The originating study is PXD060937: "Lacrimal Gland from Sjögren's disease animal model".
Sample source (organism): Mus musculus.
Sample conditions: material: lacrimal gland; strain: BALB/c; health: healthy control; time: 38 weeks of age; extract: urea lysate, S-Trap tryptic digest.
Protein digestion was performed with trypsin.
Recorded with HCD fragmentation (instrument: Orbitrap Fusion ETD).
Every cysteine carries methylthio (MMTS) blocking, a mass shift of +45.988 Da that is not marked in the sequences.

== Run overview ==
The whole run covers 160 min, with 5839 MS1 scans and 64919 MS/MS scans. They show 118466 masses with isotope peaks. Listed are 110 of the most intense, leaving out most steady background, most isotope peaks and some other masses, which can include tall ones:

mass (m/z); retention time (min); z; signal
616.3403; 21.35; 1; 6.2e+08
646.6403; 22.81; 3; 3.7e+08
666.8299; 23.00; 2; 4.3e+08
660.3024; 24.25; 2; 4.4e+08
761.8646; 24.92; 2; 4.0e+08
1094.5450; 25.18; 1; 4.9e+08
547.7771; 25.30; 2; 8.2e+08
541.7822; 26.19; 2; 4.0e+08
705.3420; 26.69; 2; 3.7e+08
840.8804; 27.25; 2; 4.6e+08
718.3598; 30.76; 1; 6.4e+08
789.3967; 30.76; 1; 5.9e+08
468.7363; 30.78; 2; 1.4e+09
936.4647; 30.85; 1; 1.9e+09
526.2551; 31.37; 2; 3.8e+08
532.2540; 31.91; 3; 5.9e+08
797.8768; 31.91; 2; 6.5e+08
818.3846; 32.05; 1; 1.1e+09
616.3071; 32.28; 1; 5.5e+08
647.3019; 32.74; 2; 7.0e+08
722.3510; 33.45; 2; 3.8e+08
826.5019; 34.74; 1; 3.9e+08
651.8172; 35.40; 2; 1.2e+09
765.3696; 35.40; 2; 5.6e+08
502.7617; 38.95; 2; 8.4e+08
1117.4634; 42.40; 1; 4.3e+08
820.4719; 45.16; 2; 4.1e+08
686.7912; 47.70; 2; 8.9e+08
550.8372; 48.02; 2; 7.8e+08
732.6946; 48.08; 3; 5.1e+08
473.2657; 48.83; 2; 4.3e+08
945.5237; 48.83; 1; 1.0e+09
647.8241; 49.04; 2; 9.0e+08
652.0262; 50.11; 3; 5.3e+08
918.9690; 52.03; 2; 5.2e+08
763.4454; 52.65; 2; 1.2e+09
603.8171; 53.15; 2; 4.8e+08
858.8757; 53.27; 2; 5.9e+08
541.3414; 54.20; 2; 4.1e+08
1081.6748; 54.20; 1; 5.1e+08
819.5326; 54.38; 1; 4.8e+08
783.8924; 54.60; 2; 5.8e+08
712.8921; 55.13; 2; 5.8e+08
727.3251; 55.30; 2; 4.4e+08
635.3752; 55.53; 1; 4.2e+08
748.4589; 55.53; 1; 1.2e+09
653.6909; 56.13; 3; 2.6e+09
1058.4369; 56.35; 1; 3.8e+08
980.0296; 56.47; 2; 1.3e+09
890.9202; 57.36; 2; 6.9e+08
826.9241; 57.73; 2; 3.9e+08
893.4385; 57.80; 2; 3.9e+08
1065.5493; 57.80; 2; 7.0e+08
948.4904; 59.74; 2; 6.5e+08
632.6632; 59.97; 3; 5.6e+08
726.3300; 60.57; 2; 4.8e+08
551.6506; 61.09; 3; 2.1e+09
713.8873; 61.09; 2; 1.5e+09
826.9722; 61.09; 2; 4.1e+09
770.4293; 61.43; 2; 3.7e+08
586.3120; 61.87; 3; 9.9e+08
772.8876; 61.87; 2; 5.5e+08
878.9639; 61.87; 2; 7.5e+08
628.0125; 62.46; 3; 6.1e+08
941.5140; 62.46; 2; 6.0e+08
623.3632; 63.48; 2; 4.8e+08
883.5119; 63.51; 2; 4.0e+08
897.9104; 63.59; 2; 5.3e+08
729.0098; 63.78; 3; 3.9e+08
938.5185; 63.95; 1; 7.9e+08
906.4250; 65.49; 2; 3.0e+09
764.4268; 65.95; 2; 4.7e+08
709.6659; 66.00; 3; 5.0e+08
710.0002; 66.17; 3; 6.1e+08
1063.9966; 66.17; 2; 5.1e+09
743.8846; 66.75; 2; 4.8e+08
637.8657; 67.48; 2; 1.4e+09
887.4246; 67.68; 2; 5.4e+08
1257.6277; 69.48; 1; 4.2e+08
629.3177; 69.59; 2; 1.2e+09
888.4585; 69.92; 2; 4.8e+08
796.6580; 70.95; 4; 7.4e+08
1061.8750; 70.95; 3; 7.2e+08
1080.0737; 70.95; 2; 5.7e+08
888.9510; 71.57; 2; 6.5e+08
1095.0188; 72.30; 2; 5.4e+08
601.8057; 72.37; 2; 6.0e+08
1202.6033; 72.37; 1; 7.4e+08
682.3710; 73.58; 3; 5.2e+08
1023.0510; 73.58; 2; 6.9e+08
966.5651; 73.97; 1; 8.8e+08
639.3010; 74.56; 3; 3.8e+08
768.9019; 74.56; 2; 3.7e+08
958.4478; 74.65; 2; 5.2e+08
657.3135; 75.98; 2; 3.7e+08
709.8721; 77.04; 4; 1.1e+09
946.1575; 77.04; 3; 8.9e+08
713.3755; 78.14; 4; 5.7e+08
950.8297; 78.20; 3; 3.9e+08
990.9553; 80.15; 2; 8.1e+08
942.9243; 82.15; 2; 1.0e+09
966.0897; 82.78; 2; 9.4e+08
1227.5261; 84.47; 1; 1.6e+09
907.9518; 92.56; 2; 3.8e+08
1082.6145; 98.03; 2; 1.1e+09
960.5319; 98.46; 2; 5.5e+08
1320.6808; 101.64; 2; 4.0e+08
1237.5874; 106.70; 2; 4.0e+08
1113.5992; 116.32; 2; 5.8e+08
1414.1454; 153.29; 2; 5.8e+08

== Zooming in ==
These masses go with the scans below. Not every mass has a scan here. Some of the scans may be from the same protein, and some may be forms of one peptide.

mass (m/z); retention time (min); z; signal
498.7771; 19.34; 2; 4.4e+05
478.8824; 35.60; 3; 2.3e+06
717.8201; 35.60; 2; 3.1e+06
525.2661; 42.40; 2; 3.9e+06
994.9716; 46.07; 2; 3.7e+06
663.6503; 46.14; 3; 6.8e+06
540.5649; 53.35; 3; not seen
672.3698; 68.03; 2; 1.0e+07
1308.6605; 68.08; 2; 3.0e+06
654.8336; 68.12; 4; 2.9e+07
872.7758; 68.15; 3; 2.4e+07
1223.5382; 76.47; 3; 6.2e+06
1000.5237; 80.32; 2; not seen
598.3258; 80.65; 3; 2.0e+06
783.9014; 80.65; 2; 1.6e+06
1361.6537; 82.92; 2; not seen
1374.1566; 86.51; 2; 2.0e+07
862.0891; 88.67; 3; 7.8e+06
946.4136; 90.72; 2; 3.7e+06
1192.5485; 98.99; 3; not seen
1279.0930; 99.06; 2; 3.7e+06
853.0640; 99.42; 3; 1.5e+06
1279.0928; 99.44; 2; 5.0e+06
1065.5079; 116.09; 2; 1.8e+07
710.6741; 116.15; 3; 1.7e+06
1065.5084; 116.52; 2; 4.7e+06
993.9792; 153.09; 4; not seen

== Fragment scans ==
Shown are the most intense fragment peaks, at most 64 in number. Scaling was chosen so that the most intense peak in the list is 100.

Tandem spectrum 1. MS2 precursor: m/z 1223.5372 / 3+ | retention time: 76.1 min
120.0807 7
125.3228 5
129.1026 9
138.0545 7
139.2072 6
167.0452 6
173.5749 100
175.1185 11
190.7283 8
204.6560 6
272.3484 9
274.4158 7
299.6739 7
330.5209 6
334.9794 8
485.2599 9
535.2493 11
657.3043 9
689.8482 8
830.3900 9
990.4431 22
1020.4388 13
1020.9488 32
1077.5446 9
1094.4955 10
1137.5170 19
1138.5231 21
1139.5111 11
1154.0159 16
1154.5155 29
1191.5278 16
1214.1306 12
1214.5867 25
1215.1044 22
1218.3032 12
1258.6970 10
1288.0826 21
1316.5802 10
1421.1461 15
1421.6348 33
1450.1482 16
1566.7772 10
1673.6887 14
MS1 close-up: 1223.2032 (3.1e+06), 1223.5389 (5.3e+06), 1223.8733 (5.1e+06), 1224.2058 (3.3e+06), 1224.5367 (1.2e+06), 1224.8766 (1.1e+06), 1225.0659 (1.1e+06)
Peptide: unassigned

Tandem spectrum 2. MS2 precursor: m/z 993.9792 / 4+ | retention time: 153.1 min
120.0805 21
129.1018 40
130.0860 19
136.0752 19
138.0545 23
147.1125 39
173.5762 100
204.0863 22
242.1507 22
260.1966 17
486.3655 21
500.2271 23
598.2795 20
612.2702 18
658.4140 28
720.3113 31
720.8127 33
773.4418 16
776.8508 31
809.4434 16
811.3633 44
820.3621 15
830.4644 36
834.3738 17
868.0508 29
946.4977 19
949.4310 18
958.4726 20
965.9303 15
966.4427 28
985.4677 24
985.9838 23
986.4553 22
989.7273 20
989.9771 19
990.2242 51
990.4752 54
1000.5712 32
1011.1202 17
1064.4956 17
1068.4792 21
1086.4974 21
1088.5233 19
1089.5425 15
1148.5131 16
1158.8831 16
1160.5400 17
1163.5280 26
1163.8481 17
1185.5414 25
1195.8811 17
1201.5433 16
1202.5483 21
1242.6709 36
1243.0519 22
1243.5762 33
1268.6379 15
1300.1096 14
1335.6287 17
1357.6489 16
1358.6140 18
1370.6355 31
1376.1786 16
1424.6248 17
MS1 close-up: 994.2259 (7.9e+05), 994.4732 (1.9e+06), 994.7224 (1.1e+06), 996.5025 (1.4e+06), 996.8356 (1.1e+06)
Peptide: AGAYHSQHSFHSELSYQESFHSTINQGLGNGDLLLK (90%)
Marked peaks: 120.08 (immonium F) | 129.10 (y1-H2O) | 130.09 (y1-NH3) | 136.08 (immonium Y) | 147.11 (y1) | 260.20 (y2) | 486.37 (y4) | 500.23 (b5) | 612.27 (b11++) | 658.41 (y6) | 720.31 (b13++) | 720.81 (b13++ isotope) | 776.85 (b14++) | 811.36 (b15-H2O++) | 820.36 (b15++) | 834.37 (b8-H2O) | 949.43 (b25+++) | 965.93 (b17++) | 989.73 (precursor-NH3++++) | 989.98 (precursor-NH3++++ isotope) | 990.22 (precursor-NH3++++ 2nd isotope) | 990.48 (precursor-NH3++++ 3rd isotope) | 1011.12 (b27+++) | 1068.48 (b10-H2O)

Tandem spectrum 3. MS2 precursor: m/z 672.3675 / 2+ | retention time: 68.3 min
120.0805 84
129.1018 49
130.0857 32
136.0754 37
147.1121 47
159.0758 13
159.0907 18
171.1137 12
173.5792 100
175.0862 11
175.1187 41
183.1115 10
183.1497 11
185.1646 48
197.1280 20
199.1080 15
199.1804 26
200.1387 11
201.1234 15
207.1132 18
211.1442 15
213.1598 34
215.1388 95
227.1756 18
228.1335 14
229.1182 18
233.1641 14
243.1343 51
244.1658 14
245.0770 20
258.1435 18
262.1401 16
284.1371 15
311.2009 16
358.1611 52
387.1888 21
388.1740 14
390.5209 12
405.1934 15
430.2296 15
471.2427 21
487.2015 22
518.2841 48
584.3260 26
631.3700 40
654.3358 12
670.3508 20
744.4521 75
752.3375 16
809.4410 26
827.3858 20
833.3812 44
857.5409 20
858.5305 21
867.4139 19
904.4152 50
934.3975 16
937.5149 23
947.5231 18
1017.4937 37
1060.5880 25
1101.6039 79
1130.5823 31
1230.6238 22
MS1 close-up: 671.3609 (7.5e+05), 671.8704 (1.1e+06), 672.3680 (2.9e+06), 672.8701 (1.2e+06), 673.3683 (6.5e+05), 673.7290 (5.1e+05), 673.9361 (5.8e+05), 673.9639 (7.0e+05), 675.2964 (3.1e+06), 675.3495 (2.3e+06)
Peptide: LEDEILLLEEK (99%)
Marked peaks: 129.10 (y1-H2O) | 130.09 (y1-NH3) | 147.11 (y1) | 215.14 (a2) | 243.13 (b2) | 258.14 (y2-H2O) | 358.16 (b3) | 387.19 (y3-H2O) | 388.17 (y3-NH3) | 405.19 (y3) | 471.24 (int. DEIL) | 487.20 (b4) | 518.28 (y4) | 631.37 (y5) | 744.45 (y6) | 857.54 (y7) | 1101.60 (y9) | 1230.62 (y10)
Another precursor seems to contribute: LVILANNCPALR, charge 2, m/z 671.87; its peaks: 175.12 (y1) | 213.16 (b2) | 833.38 (y7) | 904.42 (y8) | 1017.49 (y9) | 1130.58 (y10)

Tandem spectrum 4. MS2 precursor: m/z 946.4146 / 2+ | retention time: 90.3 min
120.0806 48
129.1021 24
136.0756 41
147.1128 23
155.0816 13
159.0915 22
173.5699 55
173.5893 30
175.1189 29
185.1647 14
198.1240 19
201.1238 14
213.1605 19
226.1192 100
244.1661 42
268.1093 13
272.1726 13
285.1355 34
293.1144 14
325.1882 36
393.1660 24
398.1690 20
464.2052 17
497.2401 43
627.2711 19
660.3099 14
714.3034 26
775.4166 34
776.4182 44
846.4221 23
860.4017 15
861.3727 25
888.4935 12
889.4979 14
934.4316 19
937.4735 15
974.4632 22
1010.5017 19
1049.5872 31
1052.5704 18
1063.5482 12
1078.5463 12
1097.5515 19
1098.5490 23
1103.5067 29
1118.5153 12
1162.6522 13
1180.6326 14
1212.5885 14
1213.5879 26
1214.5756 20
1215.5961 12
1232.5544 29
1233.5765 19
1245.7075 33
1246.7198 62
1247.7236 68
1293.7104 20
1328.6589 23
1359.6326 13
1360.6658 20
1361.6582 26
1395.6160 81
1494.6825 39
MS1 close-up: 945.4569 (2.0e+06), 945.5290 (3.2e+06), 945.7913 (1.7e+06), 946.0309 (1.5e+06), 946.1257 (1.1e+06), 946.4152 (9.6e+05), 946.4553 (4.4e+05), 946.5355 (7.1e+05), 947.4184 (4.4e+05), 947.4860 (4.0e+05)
Peptide: GDPQVYEELFSYACPK (99%)
Marked peaks: 120.08 (immonium F) | 129.10 (y1-H2O) | 136.08 (immonium Y) | 147.11 (y1) | 244.17 (y2) | 325.19 (int. PQV) | 393.17 (y3) | 398.17 (b4) | 464.21 (y4) | 497.24 (b5) | 627.27 (y5) | 660.31 (b6) | 714.30 (y6) | 860.40 (y14++) | 861.37 (y7) | 974.46 (y8) | 1103.51 (y9) | 1232.55 (y10) | 1395.62 (y11) | 1494.68 (y12)

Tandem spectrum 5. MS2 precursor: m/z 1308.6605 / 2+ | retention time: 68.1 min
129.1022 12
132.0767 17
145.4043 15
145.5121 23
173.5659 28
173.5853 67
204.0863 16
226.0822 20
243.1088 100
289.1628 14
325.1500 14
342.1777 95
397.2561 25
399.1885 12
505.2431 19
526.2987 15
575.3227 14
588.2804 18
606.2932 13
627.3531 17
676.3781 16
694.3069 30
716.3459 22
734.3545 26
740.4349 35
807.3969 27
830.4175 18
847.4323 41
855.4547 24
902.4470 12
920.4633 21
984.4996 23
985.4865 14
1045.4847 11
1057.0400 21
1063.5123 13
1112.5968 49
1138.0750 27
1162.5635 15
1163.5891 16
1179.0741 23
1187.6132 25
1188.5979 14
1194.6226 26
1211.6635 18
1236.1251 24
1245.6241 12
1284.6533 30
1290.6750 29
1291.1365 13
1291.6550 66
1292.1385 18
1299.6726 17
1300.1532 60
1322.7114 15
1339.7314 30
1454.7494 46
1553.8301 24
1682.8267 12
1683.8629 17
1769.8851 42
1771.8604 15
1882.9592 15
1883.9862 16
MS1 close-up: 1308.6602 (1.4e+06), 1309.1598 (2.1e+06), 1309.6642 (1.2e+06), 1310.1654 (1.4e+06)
Peptide: NQVYTQLSEVDQVKEDLTEHIK (99%)
Marked peaks: 129.10 (y1-H2O) | 226.08 (b2-NH3) | 243.11 (b2) | 325.15 (b3-NH3) | 342.18 (b3) | 397.26 (y3) | 505.24 (b4) | 526.30 (y4) | 588.28 (b5-H2O) | 606.29 (b5) | 627.35 (y5) | 716.35 (b6-H2O) | 734.35 (b6) | 740.43 (y6) | 830.42 (b7-NH3) | 847.43 (b7) | 855.45 (y7) | 984.50 (y8) | 1045.48 (b9-H2O) | 1063.51 (b9) | 1112.60 (y9) | 1138.08 (y19++) | 1162.56 (b10) | 1179.07 (b20++) | 1187.61 (y20++) | 1194.62 (y10-NH3) | 1211.66 (y10) | 1299.67 (precursor-H2O++) | 1300.15 (precursor-NH3++) | 1322.71 (y11-NH3) | 1339.73 (y11) | 1454.75 (y12) | 1553.83 (y13) | 1682.83 (y14) | 1769.89 (y15) | 1882.96 (y16)

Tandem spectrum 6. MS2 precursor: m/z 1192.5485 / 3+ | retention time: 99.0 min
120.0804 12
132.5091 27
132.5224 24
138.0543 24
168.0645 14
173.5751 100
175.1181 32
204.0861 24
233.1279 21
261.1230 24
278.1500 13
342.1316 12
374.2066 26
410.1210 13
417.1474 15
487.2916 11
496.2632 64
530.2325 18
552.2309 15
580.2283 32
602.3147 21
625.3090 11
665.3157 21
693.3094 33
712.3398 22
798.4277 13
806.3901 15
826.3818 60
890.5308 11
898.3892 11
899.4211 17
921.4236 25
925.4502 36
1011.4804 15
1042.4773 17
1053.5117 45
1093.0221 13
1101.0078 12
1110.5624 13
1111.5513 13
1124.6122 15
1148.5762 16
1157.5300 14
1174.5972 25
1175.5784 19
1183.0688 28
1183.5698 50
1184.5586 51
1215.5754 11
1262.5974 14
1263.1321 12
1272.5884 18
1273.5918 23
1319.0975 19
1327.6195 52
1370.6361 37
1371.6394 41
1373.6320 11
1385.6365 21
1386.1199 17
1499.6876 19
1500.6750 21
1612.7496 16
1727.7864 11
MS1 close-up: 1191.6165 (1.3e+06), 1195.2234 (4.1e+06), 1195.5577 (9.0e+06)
Peptide: LGCPYLLDPEDLGTNSLDIEWMQVNSEPSHR selected as M+1 (95%)
Marked peaks: 175.12 (y1) | 342.13 (int. DPE) | 374.21 (int. PYL) | 410.12 (int. CPY) | 487.29 (int. PYLL) | 496.26 (y4) | 552.23 (a5) | 580.23 (b5) | 625.31 (y5) | 665.32 (a6) | 693.31 (b6) | 712.34 (y6) | 806.39 (b7) | 826.38 (y7) | 921.42 (b8) | 925.45 (y8) | 1053.51 (y9) | 1184.56 (y10) | 1319.10 (y23-NH3++) | 1327.62 (y23++) | 1370.64 (y11) | 1371.64 (y11 isotope) | 1499.69 (y12) | 1612.75 (y13) | 1727.79 (y14)

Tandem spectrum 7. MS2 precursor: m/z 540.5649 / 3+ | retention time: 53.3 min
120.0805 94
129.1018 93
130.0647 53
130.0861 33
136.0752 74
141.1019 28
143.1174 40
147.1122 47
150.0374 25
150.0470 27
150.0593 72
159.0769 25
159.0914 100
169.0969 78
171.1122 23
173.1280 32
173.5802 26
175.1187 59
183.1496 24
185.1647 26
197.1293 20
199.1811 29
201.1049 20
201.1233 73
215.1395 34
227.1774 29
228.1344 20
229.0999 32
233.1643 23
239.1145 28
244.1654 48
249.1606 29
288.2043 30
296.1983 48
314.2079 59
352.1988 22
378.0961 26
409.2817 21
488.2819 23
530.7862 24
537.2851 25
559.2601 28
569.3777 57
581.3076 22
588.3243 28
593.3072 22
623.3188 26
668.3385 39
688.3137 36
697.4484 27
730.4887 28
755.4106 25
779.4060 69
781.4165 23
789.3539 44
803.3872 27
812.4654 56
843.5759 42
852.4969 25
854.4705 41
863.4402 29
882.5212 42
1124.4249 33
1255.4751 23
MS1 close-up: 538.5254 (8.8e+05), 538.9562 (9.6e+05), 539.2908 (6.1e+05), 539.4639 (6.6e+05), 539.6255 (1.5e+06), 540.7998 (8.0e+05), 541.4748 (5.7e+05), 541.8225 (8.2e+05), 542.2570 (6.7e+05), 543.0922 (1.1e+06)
Peptide: PAVPMCWTEGHMSK (99%)
Marked peaks: 129.10 (y1-H2O) | 130.09 (y1-NH3) | 141.10 (a2) | 147.11 (y1) | 159.09 (immonium W) | 169.10 (b2) | 559.26 (y5) | 688.31 (y6) | 789.35 (y7) | 1124.42 (y9) | 1255.48 (y10)

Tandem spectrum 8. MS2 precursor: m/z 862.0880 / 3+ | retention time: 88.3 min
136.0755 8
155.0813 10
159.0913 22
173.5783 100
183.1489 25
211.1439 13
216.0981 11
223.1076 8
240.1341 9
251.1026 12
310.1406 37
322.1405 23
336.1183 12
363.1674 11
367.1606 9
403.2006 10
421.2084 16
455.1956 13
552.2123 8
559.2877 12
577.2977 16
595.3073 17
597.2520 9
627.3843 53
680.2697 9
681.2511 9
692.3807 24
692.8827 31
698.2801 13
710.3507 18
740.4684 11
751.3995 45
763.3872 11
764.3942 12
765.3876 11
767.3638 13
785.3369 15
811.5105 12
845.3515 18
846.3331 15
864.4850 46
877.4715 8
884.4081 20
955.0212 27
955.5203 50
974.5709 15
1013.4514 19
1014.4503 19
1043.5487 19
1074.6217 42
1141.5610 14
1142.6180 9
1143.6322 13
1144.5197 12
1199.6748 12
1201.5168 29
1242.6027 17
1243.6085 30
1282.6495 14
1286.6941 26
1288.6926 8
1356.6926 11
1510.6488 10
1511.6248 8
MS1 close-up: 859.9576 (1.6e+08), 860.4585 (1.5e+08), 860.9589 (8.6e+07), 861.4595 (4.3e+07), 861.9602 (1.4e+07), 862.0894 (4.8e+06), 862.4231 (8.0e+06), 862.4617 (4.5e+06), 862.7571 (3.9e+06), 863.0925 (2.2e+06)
Peptide: not identified

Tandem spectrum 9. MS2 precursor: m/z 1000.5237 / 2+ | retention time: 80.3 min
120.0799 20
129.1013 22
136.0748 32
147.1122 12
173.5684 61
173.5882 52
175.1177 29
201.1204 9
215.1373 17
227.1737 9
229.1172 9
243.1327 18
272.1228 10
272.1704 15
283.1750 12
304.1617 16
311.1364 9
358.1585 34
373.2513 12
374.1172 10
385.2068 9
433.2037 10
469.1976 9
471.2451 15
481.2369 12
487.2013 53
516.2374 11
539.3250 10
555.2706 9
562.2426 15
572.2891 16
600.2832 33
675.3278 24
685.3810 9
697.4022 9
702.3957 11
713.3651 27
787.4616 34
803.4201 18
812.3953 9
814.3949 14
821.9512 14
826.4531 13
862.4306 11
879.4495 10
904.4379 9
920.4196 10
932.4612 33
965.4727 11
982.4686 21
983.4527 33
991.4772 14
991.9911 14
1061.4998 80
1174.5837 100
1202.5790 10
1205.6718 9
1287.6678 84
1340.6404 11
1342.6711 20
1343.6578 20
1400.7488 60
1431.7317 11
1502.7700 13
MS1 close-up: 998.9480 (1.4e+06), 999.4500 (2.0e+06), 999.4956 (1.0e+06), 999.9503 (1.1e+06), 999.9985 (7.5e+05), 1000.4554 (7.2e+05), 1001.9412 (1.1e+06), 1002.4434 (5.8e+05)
Against scan 3, the neutral mass is about 656.31 Da heavier. Recurring here: scan 3's b2, b3 and b4. Shifted by that mass: scan 3's y1 to 803.42 (y6 here), y3 to 1061.50 (y8 here), y4 to 1174.58 (y9 here), y5 to 1287.67 (y10 here), y6 to 1400.75 (y11 here).
Peptide: LEDEILLLEEKLEEER (99%)
Marked peaks: 175.12 (y1) | 215.14 (a2) | 227.17 (int. IL) | 243.13 (b2) | 304.16 (y2) | 358.16 (b3) | 374.12 (int. EDE) | 433.20 (y3) | 469.20 (b4-H2O) | 471.25 (int. DEIL) | 487.20 (b4) | 562.24 (y4) | 572.29 (a5) | 600.28 (b5) | 675.33 (y5) | 713.37 (b6) | 803.42 (y6) | 821.95 (y13++) | 826.45 (b7) | 879.45 (y14++) | 932.46 (y7) | 991.99 (precursor-NH3++) | 1061.50 (y8) | 1174.58 (y9) | 1287.67 (y10) | 1400.75 (y11)

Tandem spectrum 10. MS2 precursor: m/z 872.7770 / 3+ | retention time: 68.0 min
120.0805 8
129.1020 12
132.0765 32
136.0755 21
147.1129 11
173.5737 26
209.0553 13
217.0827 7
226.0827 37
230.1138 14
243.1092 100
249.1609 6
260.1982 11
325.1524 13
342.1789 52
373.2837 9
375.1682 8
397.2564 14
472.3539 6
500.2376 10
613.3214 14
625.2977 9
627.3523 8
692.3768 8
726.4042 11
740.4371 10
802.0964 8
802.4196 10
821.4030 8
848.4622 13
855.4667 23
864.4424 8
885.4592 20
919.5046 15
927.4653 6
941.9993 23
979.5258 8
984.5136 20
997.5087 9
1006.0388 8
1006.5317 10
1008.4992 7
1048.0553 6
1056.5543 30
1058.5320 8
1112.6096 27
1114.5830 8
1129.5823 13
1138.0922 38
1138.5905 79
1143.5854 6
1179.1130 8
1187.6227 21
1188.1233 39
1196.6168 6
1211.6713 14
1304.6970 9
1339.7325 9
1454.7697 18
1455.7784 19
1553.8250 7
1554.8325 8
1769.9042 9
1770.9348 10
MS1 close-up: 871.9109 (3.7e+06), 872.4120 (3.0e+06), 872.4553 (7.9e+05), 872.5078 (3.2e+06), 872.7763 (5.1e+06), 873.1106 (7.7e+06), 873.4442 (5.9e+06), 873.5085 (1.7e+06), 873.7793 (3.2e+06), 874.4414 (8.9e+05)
Same neutral mass as scan 5, in a different charge state and at about the same time. Recurring here: that scan's y9, y10, y11, y12, y13, y15, y19++ and y20++.
Peptide: NQVYTQLSEVDQVKEDLTEHIK (99%)
Marked peaks: 129.10 (y1-H2O) | 136.08 (immonium Y) | 147.11 (y1) | 217.08 (int. SE) | 226.08 (b2-NH3) | 230.11 (int. TQ) | 243.11 (b2) | 260.20 (y2) | 325.15 (b3-NH3) | 342.18 (b3) | 397.26 (y3) | 627.35 (y5) | 740.44 (y6) | 855.47 (y7) | 885.46 (y15++) | 942.00 (y16++) | 984.51 (y8) | 997.51 (y17-NH3++) | 1006.04 (y17++) | 1006.53 (y17++ isotope) | 1048.06 (y18-NH3++) | 1056.55 (y18++) | 1112.61 (y9) | 1129.58 (y19-NH3++) | 1138.09 (y19++) | 1138.59 (y19++ isotope) | 1179.11 (y20-NH3++) | 1187.62 (y20++) | 1188.12 (y20++ isotope) | 1211.67 (y10) | 1339.73 (y11) | 1454.77 (y12) | 1455.78 (y12 isotope) | 1553.83 (y13) | 1554.83 (y13 isotope) | 1769.90 (y15)

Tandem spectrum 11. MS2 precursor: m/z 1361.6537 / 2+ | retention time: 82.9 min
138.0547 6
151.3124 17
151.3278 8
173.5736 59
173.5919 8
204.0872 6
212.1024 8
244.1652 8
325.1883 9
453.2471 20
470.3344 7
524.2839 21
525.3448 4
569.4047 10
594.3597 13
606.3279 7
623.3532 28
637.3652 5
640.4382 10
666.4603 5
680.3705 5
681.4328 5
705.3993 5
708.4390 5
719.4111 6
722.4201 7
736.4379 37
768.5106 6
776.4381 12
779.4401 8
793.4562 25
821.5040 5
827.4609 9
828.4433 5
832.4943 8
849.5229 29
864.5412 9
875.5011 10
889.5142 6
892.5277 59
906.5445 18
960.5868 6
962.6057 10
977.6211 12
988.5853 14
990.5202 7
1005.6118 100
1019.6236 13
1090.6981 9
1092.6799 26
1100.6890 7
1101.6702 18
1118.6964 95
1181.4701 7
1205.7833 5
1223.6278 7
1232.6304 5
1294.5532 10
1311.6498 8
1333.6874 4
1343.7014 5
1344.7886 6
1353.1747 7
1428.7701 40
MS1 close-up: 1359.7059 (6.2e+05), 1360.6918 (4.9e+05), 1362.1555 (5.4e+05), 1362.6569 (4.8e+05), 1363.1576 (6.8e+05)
Peptide: CQFGPTDKEEIPVLEYPLQQWR (60%)
Marked peaks: 827.46 (y6) | 990.52 (y7) | 1181.47 (b10) | 1294.55 (b11) | 1428.77 (y11)

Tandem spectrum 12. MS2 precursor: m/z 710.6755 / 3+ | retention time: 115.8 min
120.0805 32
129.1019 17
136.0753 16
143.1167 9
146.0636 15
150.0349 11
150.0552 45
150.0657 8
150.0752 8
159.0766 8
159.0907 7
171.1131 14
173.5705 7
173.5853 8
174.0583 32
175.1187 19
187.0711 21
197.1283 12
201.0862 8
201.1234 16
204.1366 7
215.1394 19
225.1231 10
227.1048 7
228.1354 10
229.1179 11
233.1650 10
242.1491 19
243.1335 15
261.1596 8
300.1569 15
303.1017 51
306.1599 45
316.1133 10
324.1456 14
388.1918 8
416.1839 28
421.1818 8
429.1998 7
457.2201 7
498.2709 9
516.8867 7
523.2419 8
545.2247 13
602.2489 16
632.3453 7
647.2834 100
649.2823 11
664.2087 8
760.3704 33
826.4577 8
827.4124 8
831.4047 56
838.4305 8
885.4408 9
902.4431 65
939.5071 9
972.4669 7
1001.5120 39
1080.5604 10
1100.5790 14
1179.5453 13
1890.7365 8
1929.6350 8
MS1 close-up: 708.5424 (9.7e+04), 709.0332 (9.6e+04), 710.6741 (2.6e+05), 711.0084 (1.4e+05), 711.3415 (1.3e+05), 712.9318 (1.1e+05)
Peptide: [Acetyl]-MELEGLGEEVVAALPEDMR (99%)
Marked peaks: 143.12 (int. GL-CO) | 146.06 (a1) | 159.08 (int. EG-CO) | 171.11 (int. GL) | 174.06 (b1) | 175.12 (y1) | 187.07 (int. EG) | 201.12 (int. EV-CO) | 215.14 (int. EL-CO) | 225.12 (int. EL-H2O) | 227.10 (int. PE) | 228.14 (int. GLG) | 229.12 (int. EV) | 242.15 (int. VAA) | 243.13 (int. EL) | 300.16 (int. LEG) | 303.10 (b2) | 306.16 (y2) | 316.11 (int. GEE) | 324.15 (y5++) | 388.19 (a3) | 416.18 (b3) | 421.18 (y3) | 429.20 (int. ELEG) | 545.22 (b4) | 602.25 (b5) | 647.28 (y5) | 760.37 (y6) | 831.40 (y7) | 902.44 (y8) | 1001.51 (y9) | 1100.58 (y10)

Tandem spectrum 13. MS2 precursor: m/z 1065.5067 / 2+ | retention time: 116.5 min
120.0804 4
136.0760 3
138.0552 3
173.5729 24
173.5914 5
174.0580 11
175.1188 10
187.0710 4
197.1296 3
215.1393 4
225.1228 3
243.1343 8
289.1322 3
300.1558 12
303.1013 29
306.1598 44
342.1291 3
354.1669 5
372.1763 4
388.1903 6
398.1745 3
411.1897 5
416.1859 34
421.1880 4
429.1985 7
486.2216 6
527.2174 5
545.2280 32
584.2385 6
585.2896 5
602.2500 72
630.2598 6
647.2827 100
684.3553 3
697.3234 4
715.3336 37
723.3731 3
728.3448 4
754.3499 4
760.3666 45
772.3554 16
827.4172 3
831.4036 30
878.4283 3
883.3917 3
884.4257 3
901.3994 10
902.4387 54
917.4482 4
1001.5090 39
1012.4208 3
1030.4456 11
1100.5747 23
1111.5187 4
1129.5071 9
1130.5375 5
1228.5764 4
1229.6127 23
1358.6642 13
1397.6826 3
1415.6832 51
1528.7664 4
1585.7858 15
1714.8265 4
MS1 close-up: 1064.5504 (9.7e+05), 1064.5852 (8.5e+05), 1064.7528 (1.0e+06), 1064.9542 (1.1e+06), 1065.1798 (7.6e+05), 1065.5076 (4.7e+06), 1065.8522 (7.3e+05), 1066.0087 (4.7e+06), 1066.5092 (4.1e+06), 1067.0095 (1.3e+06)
The same neutral mass as scan 12, in a different charge state. The peaks in common include that scan's y2, y3, y5, y6, y7, y8, y9 and y10.
Peptide: [Acetyl]-MELEGLGEEVVAALPEDMR (99%)
Marked peaks: 174.06 (b1) | 175.12 (y1) | 187.07 (int. EG) | 215.14 (int. EL-CO) | 225.12 (int. EL-H2O) | 243.13 (int. EL) | 289.13 (y2-NH3) | 300.16 (int. LEG) | 303.10 (b2) | 306.16 (y2) | 342.13 (int. PED) | 354.17 (int. ELE-H2O) | 372.18 (int. ELE) | 388.19 (a3) | 398.17 (b3-H2O) | 416.19 (b3) | 421.19 (y3) | 429.20 (int. ELEG) | 527.22 (b4-H2O) | 545.23 (b4) | 584.24 (b5-H2O) | 602.25 (b5) | 630.26 (y5-NH3) | 647.28 (y5) | 697.32 (b6-H2O) | 715.33 (b6) | 754.35 (b7-H2O) | 760.37 (y6) | 772.36 (b7) | 831.40 (y7) | 883.39 (b8-H2O) | 884.43 (y8-H2O) | 901.40 (b8) | 902.44 (y8) | 1001.51 (y9) | 1012.42 (b9-H2O) | 1030.45 (b9) | 1100.57 (y10) | 1129.51 (b10) | 1228.58 (b11) | 1229.61 (y11) | 1358.66 (y12) | 1397.68 (y13-H2O) | 1415.68 (y13) | 1528.77 (y14) | 1585.79 (y15) | 1714.83 (y16)

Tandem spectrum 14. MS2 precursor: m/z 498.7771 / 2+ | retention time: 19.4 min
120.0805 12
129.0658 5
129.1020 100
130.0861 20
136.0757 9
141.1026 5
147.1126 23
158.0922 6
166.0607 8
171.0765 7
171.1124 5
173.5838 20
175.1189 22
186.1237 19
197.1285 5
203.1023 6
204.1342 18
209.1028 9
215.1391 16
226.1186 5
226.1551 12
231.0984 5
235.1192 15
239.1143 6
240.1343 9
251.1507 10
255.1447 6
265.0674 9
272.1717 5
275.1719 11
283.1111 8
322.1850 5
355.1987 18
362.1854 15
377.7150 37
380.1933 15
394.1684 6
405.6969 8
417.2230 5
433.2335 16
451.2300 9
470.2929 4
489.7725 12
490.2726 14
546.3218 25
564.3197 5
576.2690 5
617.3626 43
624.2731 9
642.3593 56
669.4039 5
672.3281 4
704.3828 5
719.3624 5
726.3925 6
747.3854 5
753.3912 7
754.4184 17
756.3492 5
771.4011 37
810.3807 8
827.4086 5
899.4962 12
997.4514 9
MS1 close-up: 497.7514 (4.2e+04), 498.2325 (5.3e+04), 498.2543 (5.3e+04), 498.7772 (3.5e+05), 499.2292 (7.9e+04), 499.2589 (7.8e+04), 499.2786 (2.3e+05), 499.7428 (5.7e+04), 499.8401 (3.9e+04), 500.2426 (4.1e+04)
Peptide: EIHALASAGK (99%)
Marked peaks: 129.10 (y1-H2O) | 130.09 (y1-NH3) | 147.11 (y1) | 186.12 (y2-H2O) | 204.13 (y2) | 215.14 (a2) | 275.17 (y3) | 322.19 (int. IHA) | 362.19 (b3-H2O) | 377.72 (y8++) | 380.19 (b3) | 451.23 (b4) | 489.77 (precursor-H2O++) | 490.27 (precursor-H2O++ isotope) | 546.32 (y6) | 564.32 (b5) | 617.36 (y7) | 754.42 (y8)

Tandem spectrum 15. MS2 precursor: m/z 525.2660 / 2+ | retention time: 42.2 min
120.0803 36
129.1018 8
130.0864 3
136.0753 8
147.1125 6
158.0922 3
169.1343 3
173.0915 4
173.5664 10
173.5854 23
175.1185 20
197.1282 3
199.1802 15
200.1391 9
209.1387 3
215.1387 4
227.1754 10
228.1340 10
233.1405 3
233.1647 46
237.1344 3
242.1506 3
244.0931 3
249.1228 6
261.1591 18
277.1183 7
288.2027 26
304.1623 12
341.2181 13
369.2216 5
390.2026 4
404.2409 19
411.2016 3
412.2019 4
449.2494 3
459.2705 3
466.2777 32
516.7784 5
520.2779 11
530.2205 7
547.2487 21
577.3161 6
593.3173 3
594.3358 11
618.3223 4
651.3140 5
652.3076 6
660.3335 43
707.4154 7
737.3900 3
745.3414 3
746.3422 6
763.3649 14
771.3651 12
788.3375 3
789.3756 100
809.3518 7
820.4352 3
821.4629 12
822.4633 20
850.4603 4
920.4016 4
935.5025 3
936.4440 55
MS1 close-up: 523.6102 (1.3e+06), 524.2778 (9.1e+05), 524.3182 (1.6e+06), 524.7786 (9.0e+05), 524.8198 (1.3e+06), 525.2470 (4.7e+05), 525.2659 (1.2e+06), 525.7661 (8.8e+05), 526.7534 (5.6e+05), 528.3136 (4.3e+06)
Peptide: IFEINEER (99%)
Marked peaks: 120.08 (immonium F) | 158.09 (y1-NH3) | 175.12 (y1) | 200.14 (int. IN-CO) | 228.13 (int. IN) | 233.16 (a2) | 244.09 (int. NE) | 249.12 (int. FE-CO) | 261.16 (b2) | 277.12 (int. FE) | 304.16 (y2) | 390.20 (b3) | 530.22 (y4-NH3) | 547.25 (y4) | 660.33 (y5) | 771.37 (y6-H2O) | 789.38 (y6) | 936.44 (y7)

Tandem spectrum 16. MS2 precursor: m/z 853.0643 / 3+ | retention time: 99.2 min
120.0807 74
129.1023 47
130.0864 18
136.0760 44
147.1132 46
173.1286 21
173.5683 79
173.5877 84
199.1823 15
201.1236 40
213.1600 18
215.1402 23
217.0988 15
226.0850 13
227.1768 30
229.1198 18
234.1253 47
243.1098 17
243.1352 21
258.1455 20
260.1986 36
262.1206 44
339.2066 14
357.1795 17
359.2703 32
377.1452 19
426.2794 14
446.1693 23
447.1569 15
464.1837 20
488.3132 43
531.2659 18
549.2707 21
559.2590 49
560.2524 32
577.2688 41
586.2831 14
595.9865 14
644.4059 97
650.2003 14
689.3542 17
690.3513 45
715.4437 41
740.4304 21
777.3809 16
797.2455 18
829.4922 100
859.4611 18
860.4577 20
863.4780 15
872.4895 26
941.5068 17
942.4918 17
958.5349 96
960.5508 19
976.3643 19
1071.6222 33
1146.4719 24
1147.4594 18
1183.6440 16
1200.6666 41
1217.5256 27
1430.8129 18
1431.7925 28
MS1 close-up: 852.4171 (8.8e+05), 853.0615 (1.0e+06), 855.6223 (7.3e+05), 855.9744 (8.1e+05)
Peptide: NFDSLISSNCTEELENAGVEVLK (99%)
Marked peaks: 120.08 (immonium F) | 129.10 (y1-H2O) | 130.09 (y1-NH3) | 147.11 (y1) | 199.18 (int. LI-CO) | 215.14 (int. EL-CO) | 227.18 (int. LI) | 229.12 (int. VE) | 234.13 (a2) | 243.11 (int. NAG) | 243.14 (int. EL) | 260.20 (y2) | 262.12 (b2) | 357.18 (int. LEN) | 359.27 (y3) | 377.15 (b3) | 446.17 (b4-H2O) | 447.16 (b4-NH3) | 464.18 (b4) | 488.31 (y4) | 549.27 (a5) | 559.26 (b5-H2O) | 560.25 (b5-NH3) | 577.27 (b5) | 644.41 (y6) | 690.35 (b6) | 715.44 (y7) | 777.38 (b7) | 829.49 (y8) | 941.51 (y9-NH3) | 958.53 (y9) | 1071.62 (y10) | 1183.64 (y11-NH3) | 1200.67 (y11)

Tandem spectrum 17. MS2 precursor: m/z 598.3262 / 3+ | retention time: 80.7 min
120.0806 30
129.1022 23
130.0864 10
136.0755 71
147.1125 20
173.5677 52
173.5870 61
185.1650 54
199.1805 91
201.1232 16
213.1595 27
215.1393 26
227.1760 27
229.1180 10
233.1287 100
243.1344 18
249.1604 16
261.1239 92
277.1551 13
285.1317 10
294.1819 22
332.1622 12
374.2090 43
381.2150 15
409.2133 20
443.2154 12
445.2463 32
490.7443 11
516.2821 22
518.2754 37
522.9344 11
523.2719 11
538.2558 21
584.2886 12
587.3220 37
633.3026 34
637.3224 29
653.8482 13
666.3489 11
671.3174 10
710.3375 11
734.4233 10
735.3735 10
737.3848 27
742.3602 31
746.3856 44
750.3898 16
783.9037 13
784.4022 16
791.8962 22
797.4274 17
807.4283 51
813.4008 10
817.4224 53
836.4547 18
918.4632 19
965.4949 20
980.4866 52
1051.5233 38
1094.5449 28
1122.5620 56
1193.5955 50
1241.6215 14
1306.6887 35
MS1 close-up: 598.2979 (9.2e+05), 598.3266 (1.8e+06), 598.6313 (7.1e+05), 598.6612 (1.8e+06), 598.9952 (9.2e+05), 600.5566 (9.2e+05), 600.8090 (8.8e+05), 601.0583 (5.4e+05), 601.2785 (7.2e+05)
Peptide: ILPYLAAAYALDHFSK (98%)
Marked peaks: 120.08 (immonium F) | 129.10 (y1-H2O) | 130.09 (y1-NH3) | 136.08 (immonium Y) | 147.11 (y1) | 199.18 (a2) | 227.18 (b2) | 374.21 (int. LPY) | 381.22 (y3) | 409.21 (y7++) | 445.25 (int. PYLA) | 490.74 (y8++) | 516.28 (int. PYLAA) | 518.28 (y4) | 522.93 (y14+++) | 523.27 (y14+++ isotope) | 587.32 (int. PYLAAA) | 633.30 (y5) | 653.85 (y12++) | 735.37 (y13++) | 746.39 (y6) | 783.90 (y14++) | 784.40 (y14++ isotope) | 817.42 (y7) | 980.49 (y8) | 1051.52 (y9) | 1122.56 (y10) | 1193.60 (y11) | 1306.69 (y12)

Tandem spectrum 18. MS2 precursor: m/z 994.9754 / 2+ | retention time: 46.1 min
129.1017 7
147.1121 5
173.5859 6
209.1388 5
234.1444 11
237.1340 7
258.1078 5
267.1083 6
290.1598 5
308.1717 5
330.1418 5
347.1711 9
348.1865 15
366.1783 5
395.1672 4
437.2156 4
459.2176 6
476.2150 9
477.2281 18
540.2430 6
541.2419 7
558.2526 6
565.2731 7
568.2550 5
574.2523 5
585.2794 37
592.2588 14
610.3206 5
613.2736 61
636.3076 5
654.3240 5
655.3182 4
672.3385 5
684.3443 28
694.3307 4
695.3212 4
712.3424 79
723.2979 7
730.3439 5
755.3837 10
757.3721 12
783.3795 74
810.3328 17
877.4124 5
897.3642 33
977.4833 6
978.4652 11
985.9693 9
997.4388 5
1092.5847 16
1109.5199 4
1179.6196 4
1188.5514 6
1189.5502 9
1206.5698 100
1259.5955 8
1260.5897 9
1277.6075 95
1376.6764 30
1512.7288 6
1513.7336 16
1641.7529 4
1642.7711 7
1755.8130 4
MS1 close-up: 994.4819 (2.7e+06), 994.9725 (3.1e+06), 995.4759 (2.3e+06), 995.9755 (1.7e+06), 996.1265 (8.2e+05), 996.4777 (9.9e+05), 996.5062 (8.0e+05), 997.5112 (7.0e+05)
Peptide: FAQEHVAPLVSSMDENSK (99%)
Marked peaks: 129.10 (y1-H2O) | 147.11 (y1) | 209.14 (int. HV-CO) | 234.14 (y2) | 237.13 (int. HV) | 258.11 (int. QE) | 267.11 (int. EH) | 308.17 (int. HVA) | 330.14 (b3-NH3) | 347.17 (b3) | 348.19 (y3) | 366.18 (int. EHV) | 395.17 (int. QEH) | 437.22 (int. EHVA) | 459.22 (y4-H2O) | 476.22 (b4) | 477.23 (y4) | 574.25 (y5-H2O) | 585.28 (a5) | 592.26 (y5) | 613.27 (b5) | 684.34 (a6) | 694.33 (b6-H2O) | 695.32 (b6-NH3) | 712.34 (b6) | 723.30 (y6) | 755.38 (a7) | 757.37 (y14++) | 783.38 (b7) | 810.33 (y7) | 877.41 (y16-NH3++) | 897.36 (y8) | 985.97 (precursor-H2O++) | 1092.58 (b10) | 1109.52 (y10) | 1179.62 (b11) | 1188.55 (y11-H2O) | 1189.55 (y11-NH3) | 1206.57 (y11) | 1259.60 (y12-H2O) | 1260.59 (y12-NH3) | 1277.61 (y12) | 1376.68 (y13) | 1512.73 (b14) | 1513.73 (y14) | 1641.75 (b15) | 1642.77 (y15) | 1755.81 (b16)

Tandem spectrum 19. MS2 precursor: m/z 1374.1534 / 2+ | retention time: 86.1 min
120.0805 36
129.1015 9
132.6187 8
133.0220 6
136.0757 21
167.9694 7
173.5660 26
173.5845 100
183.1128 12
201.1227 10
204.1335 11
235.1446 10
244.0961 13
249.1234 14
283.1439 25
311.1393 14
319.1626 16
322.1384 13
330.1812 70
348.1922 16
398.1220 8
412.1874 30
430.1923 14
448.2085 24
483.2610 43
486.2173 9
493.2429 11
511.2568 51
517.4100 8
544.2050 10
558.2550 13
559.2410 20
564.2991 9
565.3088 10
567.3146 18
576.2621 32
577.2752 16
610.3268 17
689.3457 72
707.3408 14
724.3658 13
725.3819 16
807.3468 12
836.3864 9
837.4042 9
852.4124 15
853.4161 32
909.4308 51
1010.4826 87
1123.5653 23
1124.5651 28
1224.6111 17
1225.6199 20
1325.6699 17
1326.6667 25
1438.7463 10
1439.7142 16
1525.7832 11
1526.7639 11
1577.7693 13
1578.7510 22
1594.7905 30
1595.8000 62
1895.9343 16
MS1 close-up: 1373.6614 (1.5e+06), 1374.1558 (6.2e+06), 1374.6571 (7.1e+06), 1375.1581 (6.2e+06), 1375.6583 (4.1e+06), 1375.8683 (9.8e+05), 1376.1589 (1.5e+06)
Peptide: no confident match

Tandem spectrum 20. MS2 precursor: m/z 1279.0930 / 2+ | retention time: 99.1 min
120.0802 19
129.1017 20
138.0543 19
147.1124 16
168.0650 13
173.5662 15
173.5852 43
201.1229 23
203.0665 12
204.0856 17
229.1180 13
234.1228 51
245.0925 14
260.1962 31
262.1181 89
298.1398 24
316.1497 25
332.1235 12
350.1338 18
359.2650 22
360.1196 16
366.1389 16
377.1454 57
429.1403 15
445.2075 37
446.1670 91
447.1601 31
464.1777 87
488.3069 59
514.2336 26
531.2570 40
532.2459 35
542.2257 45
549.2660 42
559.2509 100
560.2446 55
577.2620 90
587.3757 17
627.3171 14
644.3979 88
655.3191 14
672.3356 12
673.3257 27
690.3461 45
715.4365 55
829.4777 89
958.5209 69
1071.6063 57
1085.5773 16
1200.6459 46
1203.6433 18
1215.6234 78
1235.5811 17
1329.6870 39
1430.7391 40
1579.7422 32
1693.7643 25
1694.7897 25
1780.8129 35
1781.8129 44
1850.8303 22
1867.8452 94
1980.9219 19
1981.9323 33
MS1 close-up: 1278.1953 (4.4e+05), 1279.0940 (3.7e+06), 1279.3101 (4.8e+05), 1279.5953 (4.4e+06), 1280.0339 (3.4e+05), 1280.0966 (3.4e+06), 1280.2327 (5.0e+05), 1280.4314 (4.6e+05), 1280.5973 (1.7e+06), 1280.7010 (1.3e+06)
Same neutral mass as scan 16, in a different charge state and at about the same time. Shared peaks include scan 16's y3, y4, y6, y7, y8, y9, y10 and y11.
Peptide: NFDSLISSNCTEELENAGVEVLK (99%)
Marked peaks: 120.08 (immonium F) | 129.10 (y1-H2O) | 147.11 (y1) | 201.12 (int. SL) | 203.07 (int. DS) | 229.12 (int. VE) | 234.12 (a2) | 245.09 (b2-NH3) | 260.20 (y2) | 262.12 (b2) | 298.14 (int. DSL-H2O) | 316.15 (int. DSL) | 332.12 (int. FDS-H2O) | 350.13 (int. FDS) | 359.27 (y3) | 360.12 (b3-NH3) | 377.15 (b3) | 446.17 (b4-H2O) | 464.18 (b4) | 488.31 (y4) | 549.27 (a5) | 559.25 (b5-H2O) | 577.26 (b5) | 587.38 (y5) | 644.40 (y6) | 672.34 (b6-H2O) | 673.33 (b6-NH3) | 690.35 (b6) | 715.44 (y7) | 829.48 (y8) | 958.52 (y9) | 1071.61 (y10) | 1200.65 (y11) | 1329.69 (y12) | 1430.74 (y13) | 1579.74 (y14) | 1693.76 (y15) | 1780.81 (y16) | 1781.81 (y16 isotope) | 1850.83 (y17-NH3) | 1867.85 (y17) | 1980.92 (y18) | 1981.93 (y18 isotope)

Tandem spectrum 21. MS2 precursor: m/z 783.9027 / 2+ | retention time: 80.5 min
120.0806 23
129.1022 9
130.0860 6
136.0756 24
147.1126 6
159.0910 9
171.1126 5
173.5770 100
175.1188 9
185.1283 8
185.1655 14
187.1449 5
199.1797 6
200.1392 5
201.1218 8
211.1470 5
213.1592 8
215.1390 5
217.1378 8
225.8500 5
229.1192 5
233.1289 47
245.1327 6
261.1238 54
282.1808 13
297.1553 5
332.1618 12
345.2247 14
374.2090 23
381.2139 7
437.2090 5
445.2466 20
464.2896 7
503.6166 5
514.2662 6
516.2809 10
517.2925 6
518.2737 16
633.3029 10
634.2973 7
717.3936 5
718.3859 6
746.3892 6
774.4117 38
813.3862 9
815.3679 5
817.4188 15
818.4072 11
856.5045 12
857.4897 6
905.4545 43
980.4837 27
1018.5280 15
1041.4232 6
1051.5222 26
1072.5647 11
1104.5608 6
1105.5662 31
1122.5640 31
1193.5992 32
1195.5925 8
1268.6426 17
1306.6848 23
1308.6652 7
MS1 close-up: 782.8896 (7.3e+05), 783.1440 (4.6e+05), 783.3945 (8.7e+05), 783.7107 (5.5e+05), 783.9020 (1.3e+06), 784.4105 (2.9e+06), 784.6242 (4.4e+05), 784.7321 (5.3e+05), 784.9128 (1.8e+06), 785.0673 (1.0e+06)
Compared with scan 17, the neutral mass is about 226.17 Da lighter. The two peak together, so the shorter may have broken off the longer in the ion source. Recurring here: that scan's y5, y6, y7, y8, y9, y10, y11 and y12.
Peptide: PYLAAAYALDHFSK (99%)
Marked peaks: 120.08 (immonium F) | 129.10 (y1-H2O) | 130.09 (y1-NH3) | 136.08 (immonium Y) | 147.11 (y1) | 185.13 (int. LA) | 201.12 (int. LD-CO) | 229.12 (int. LD) | 233.13 (a2) | 261.12 (b2) | 374.21 (b3) | 381.21 (y3) | 445.25 (b4) | 516.28 (b5) | 518.27 (y4) | 633.30 (y5) | 746.39 (y6) | 817.42 (y7) | 980.48 (y8) | 1051.52 (y9) | 1104.56 (y10-H2O) | 1122.56 (y10) | 1193.60 (y11) | 1306.68 (y12)

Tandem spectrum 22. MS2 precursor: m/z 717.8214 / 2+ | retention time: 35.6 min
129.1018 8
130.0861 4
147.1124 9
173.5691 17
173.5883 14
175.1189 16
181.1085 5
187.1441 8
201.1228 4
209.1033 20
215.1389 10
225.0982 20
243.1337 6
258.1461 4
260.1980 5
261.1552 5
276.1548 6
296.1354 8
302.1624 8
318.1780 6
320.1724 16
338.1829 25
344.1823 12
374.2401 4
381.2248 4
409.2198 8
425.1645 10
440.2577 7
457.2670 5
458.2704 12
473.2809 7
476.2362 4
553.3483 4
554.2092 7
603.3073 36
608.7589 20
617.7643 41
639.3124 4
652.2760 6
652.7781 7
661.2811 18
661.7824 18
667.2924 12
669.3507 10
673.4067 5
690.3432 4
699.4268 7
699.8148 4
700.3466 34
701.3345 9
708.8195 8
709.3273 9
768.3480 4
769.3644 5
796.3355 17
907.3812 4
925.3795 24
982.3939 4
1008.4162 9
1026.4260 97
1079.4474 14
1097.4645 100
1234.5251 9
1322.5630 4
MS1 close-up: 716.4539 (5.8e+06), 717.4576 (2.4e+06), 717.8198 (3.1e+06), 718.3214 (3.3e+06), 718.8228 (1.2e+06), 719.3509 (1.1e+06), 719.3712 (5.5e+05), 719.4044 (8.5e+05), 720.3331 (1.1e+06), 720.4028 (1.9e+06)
Peptide: ISHATEELETCR (99%)
Marked peaks: 175.12 (y1) | 181.11 (int. HA-CO) | 201.12 (b2) | 209.10 (int. HA) | 215.14 (int. EL-CO) | 225.10 (int. SH) | 243.13 (int. EL) | 296.14 (int. SHA) | 320.17 (b3-H2O) | 338.18 (b3) | 344.18 (int. LET) | 381.22 (a4) | 409.22 (b4) | 425.16 (y3) | 554.21 (y4) | 608.76 (y10-H2O++) | 617.76 (y10++) | 639.31 (b6) | 652.28 (y11-H2O++) | 652.78 (y11-H2O++ isotope) | 661.28 (y11++) | 661.78 (y11++ isotope) | 667.29 (y5) | 708.82 (precursor-H2O++) | 709.33 (precursor-H2O++ isotope) | 768.35 (b7) | 796.34 (y6) | 925.38 (y7) | 1008.42 (y8-H2O) | 1026.43 (y8) | 1079.45 (y9-H2O) | 1097.46 (y9) | 1234.53 (y10)

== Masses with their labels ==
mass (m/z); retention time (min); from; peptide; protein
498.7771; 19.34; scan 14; EIHALASAGK; Acox3
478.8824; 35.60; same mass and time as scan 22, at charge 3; ISHATEELETCR; Mia2
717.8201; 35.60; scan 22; ISHATEELETCR; Mia2
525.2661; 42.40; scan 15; IFEINEER; Mia2
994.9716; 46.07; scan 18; FAQEHVAPLVSSMDENSK; Acadsb
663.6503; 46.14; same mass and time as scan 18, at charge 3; FAQEHVAPLVSSMDENSK; Acadsb
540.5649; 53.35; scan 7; PAVPMCWTEGHMSK; Vsig8
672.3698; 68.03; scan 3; LEDEILLLEEK; Mia2
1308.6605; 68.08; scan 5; NQVYTQLSEVDQVKEDLTEHIK; Mia2
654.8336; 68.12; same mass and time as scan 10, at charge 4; NQVYTQLSEVDQVKEDLTEHIK; Mia2
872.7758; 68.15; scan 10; NQVYTQLSEVDQVKEDLTEHIK; Mia2
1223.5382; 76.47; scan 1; not assigned; -
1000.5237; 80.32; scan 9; LEDEILLLEEKLEEER; Mia2
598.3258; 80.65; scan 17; ILPYLAAAYALDHFSK; Acox3
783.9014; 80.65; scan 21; PYLAAAYALDHFSK; Acox3
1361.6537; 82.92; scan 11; CQFGPTDKEEIPVLEYPLQQWR (uncertain); Acox3, if the peptide is right
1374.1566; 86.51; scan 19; not assigned; -
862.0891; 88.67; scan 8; not assigned; -
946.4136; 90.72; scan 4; GDPQVYEELFSYACPK; Eif3l
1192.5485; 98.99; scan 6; LGCPYLLDPEDLGTNSLDIEWMQVNSEPSHR selected as M+1; Vsig8
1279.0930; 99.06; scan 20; NFDSLISSNCTEELENAGVEVLK; Gsr
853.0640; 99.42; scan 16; NFDSLISSNCTEELENAGVEVLK; Gsr
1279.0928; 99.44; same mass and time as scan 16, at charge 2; NFDSLISSNCTEELENAGVEVLK; Gsr
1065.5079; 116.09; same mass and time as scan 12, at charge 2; [Acetyl]-MELEGLGEEVVAALPEDMR; a variant or close relative of Mia2
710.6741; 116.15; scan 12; [Acetyl]-MELEGLGEEVVAALPEDMR; a variant or close relative of Mia2
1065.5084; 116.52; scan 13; [Acetyl]-MELEGLGEEVVAALPEDMR; a variant or close relative of Mia2
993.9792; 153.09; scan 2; AGAYHSQHSFHSELSYQESFHSTINQGLGNGDLLLK; Vsig8

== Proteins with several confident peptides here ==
- Scans 2, 6 and 7: 3 peptides of V-set and immunoglobulin domain-containing protein 8 (Vsig8, Q6P3A4). These scans cover residues 42-72, 145-158 and 191-226 of its 417 residues.
- Scans 3, 5, 9, 10, 12, 13, 15 and 22: 6 peptides of Melanoma inhibitory activity protein 2 (Mia2, Q91ZV0) or of its close relatives.
- Scans 14, 17 and 21: 3 peptides of Peroxisomal acyl-coenzyme A oxidase 3 (Acox3, Q9EPL9). These scans cover residues 356-371 and 399-408 of its 700 residues. Scan 11 may belong here too.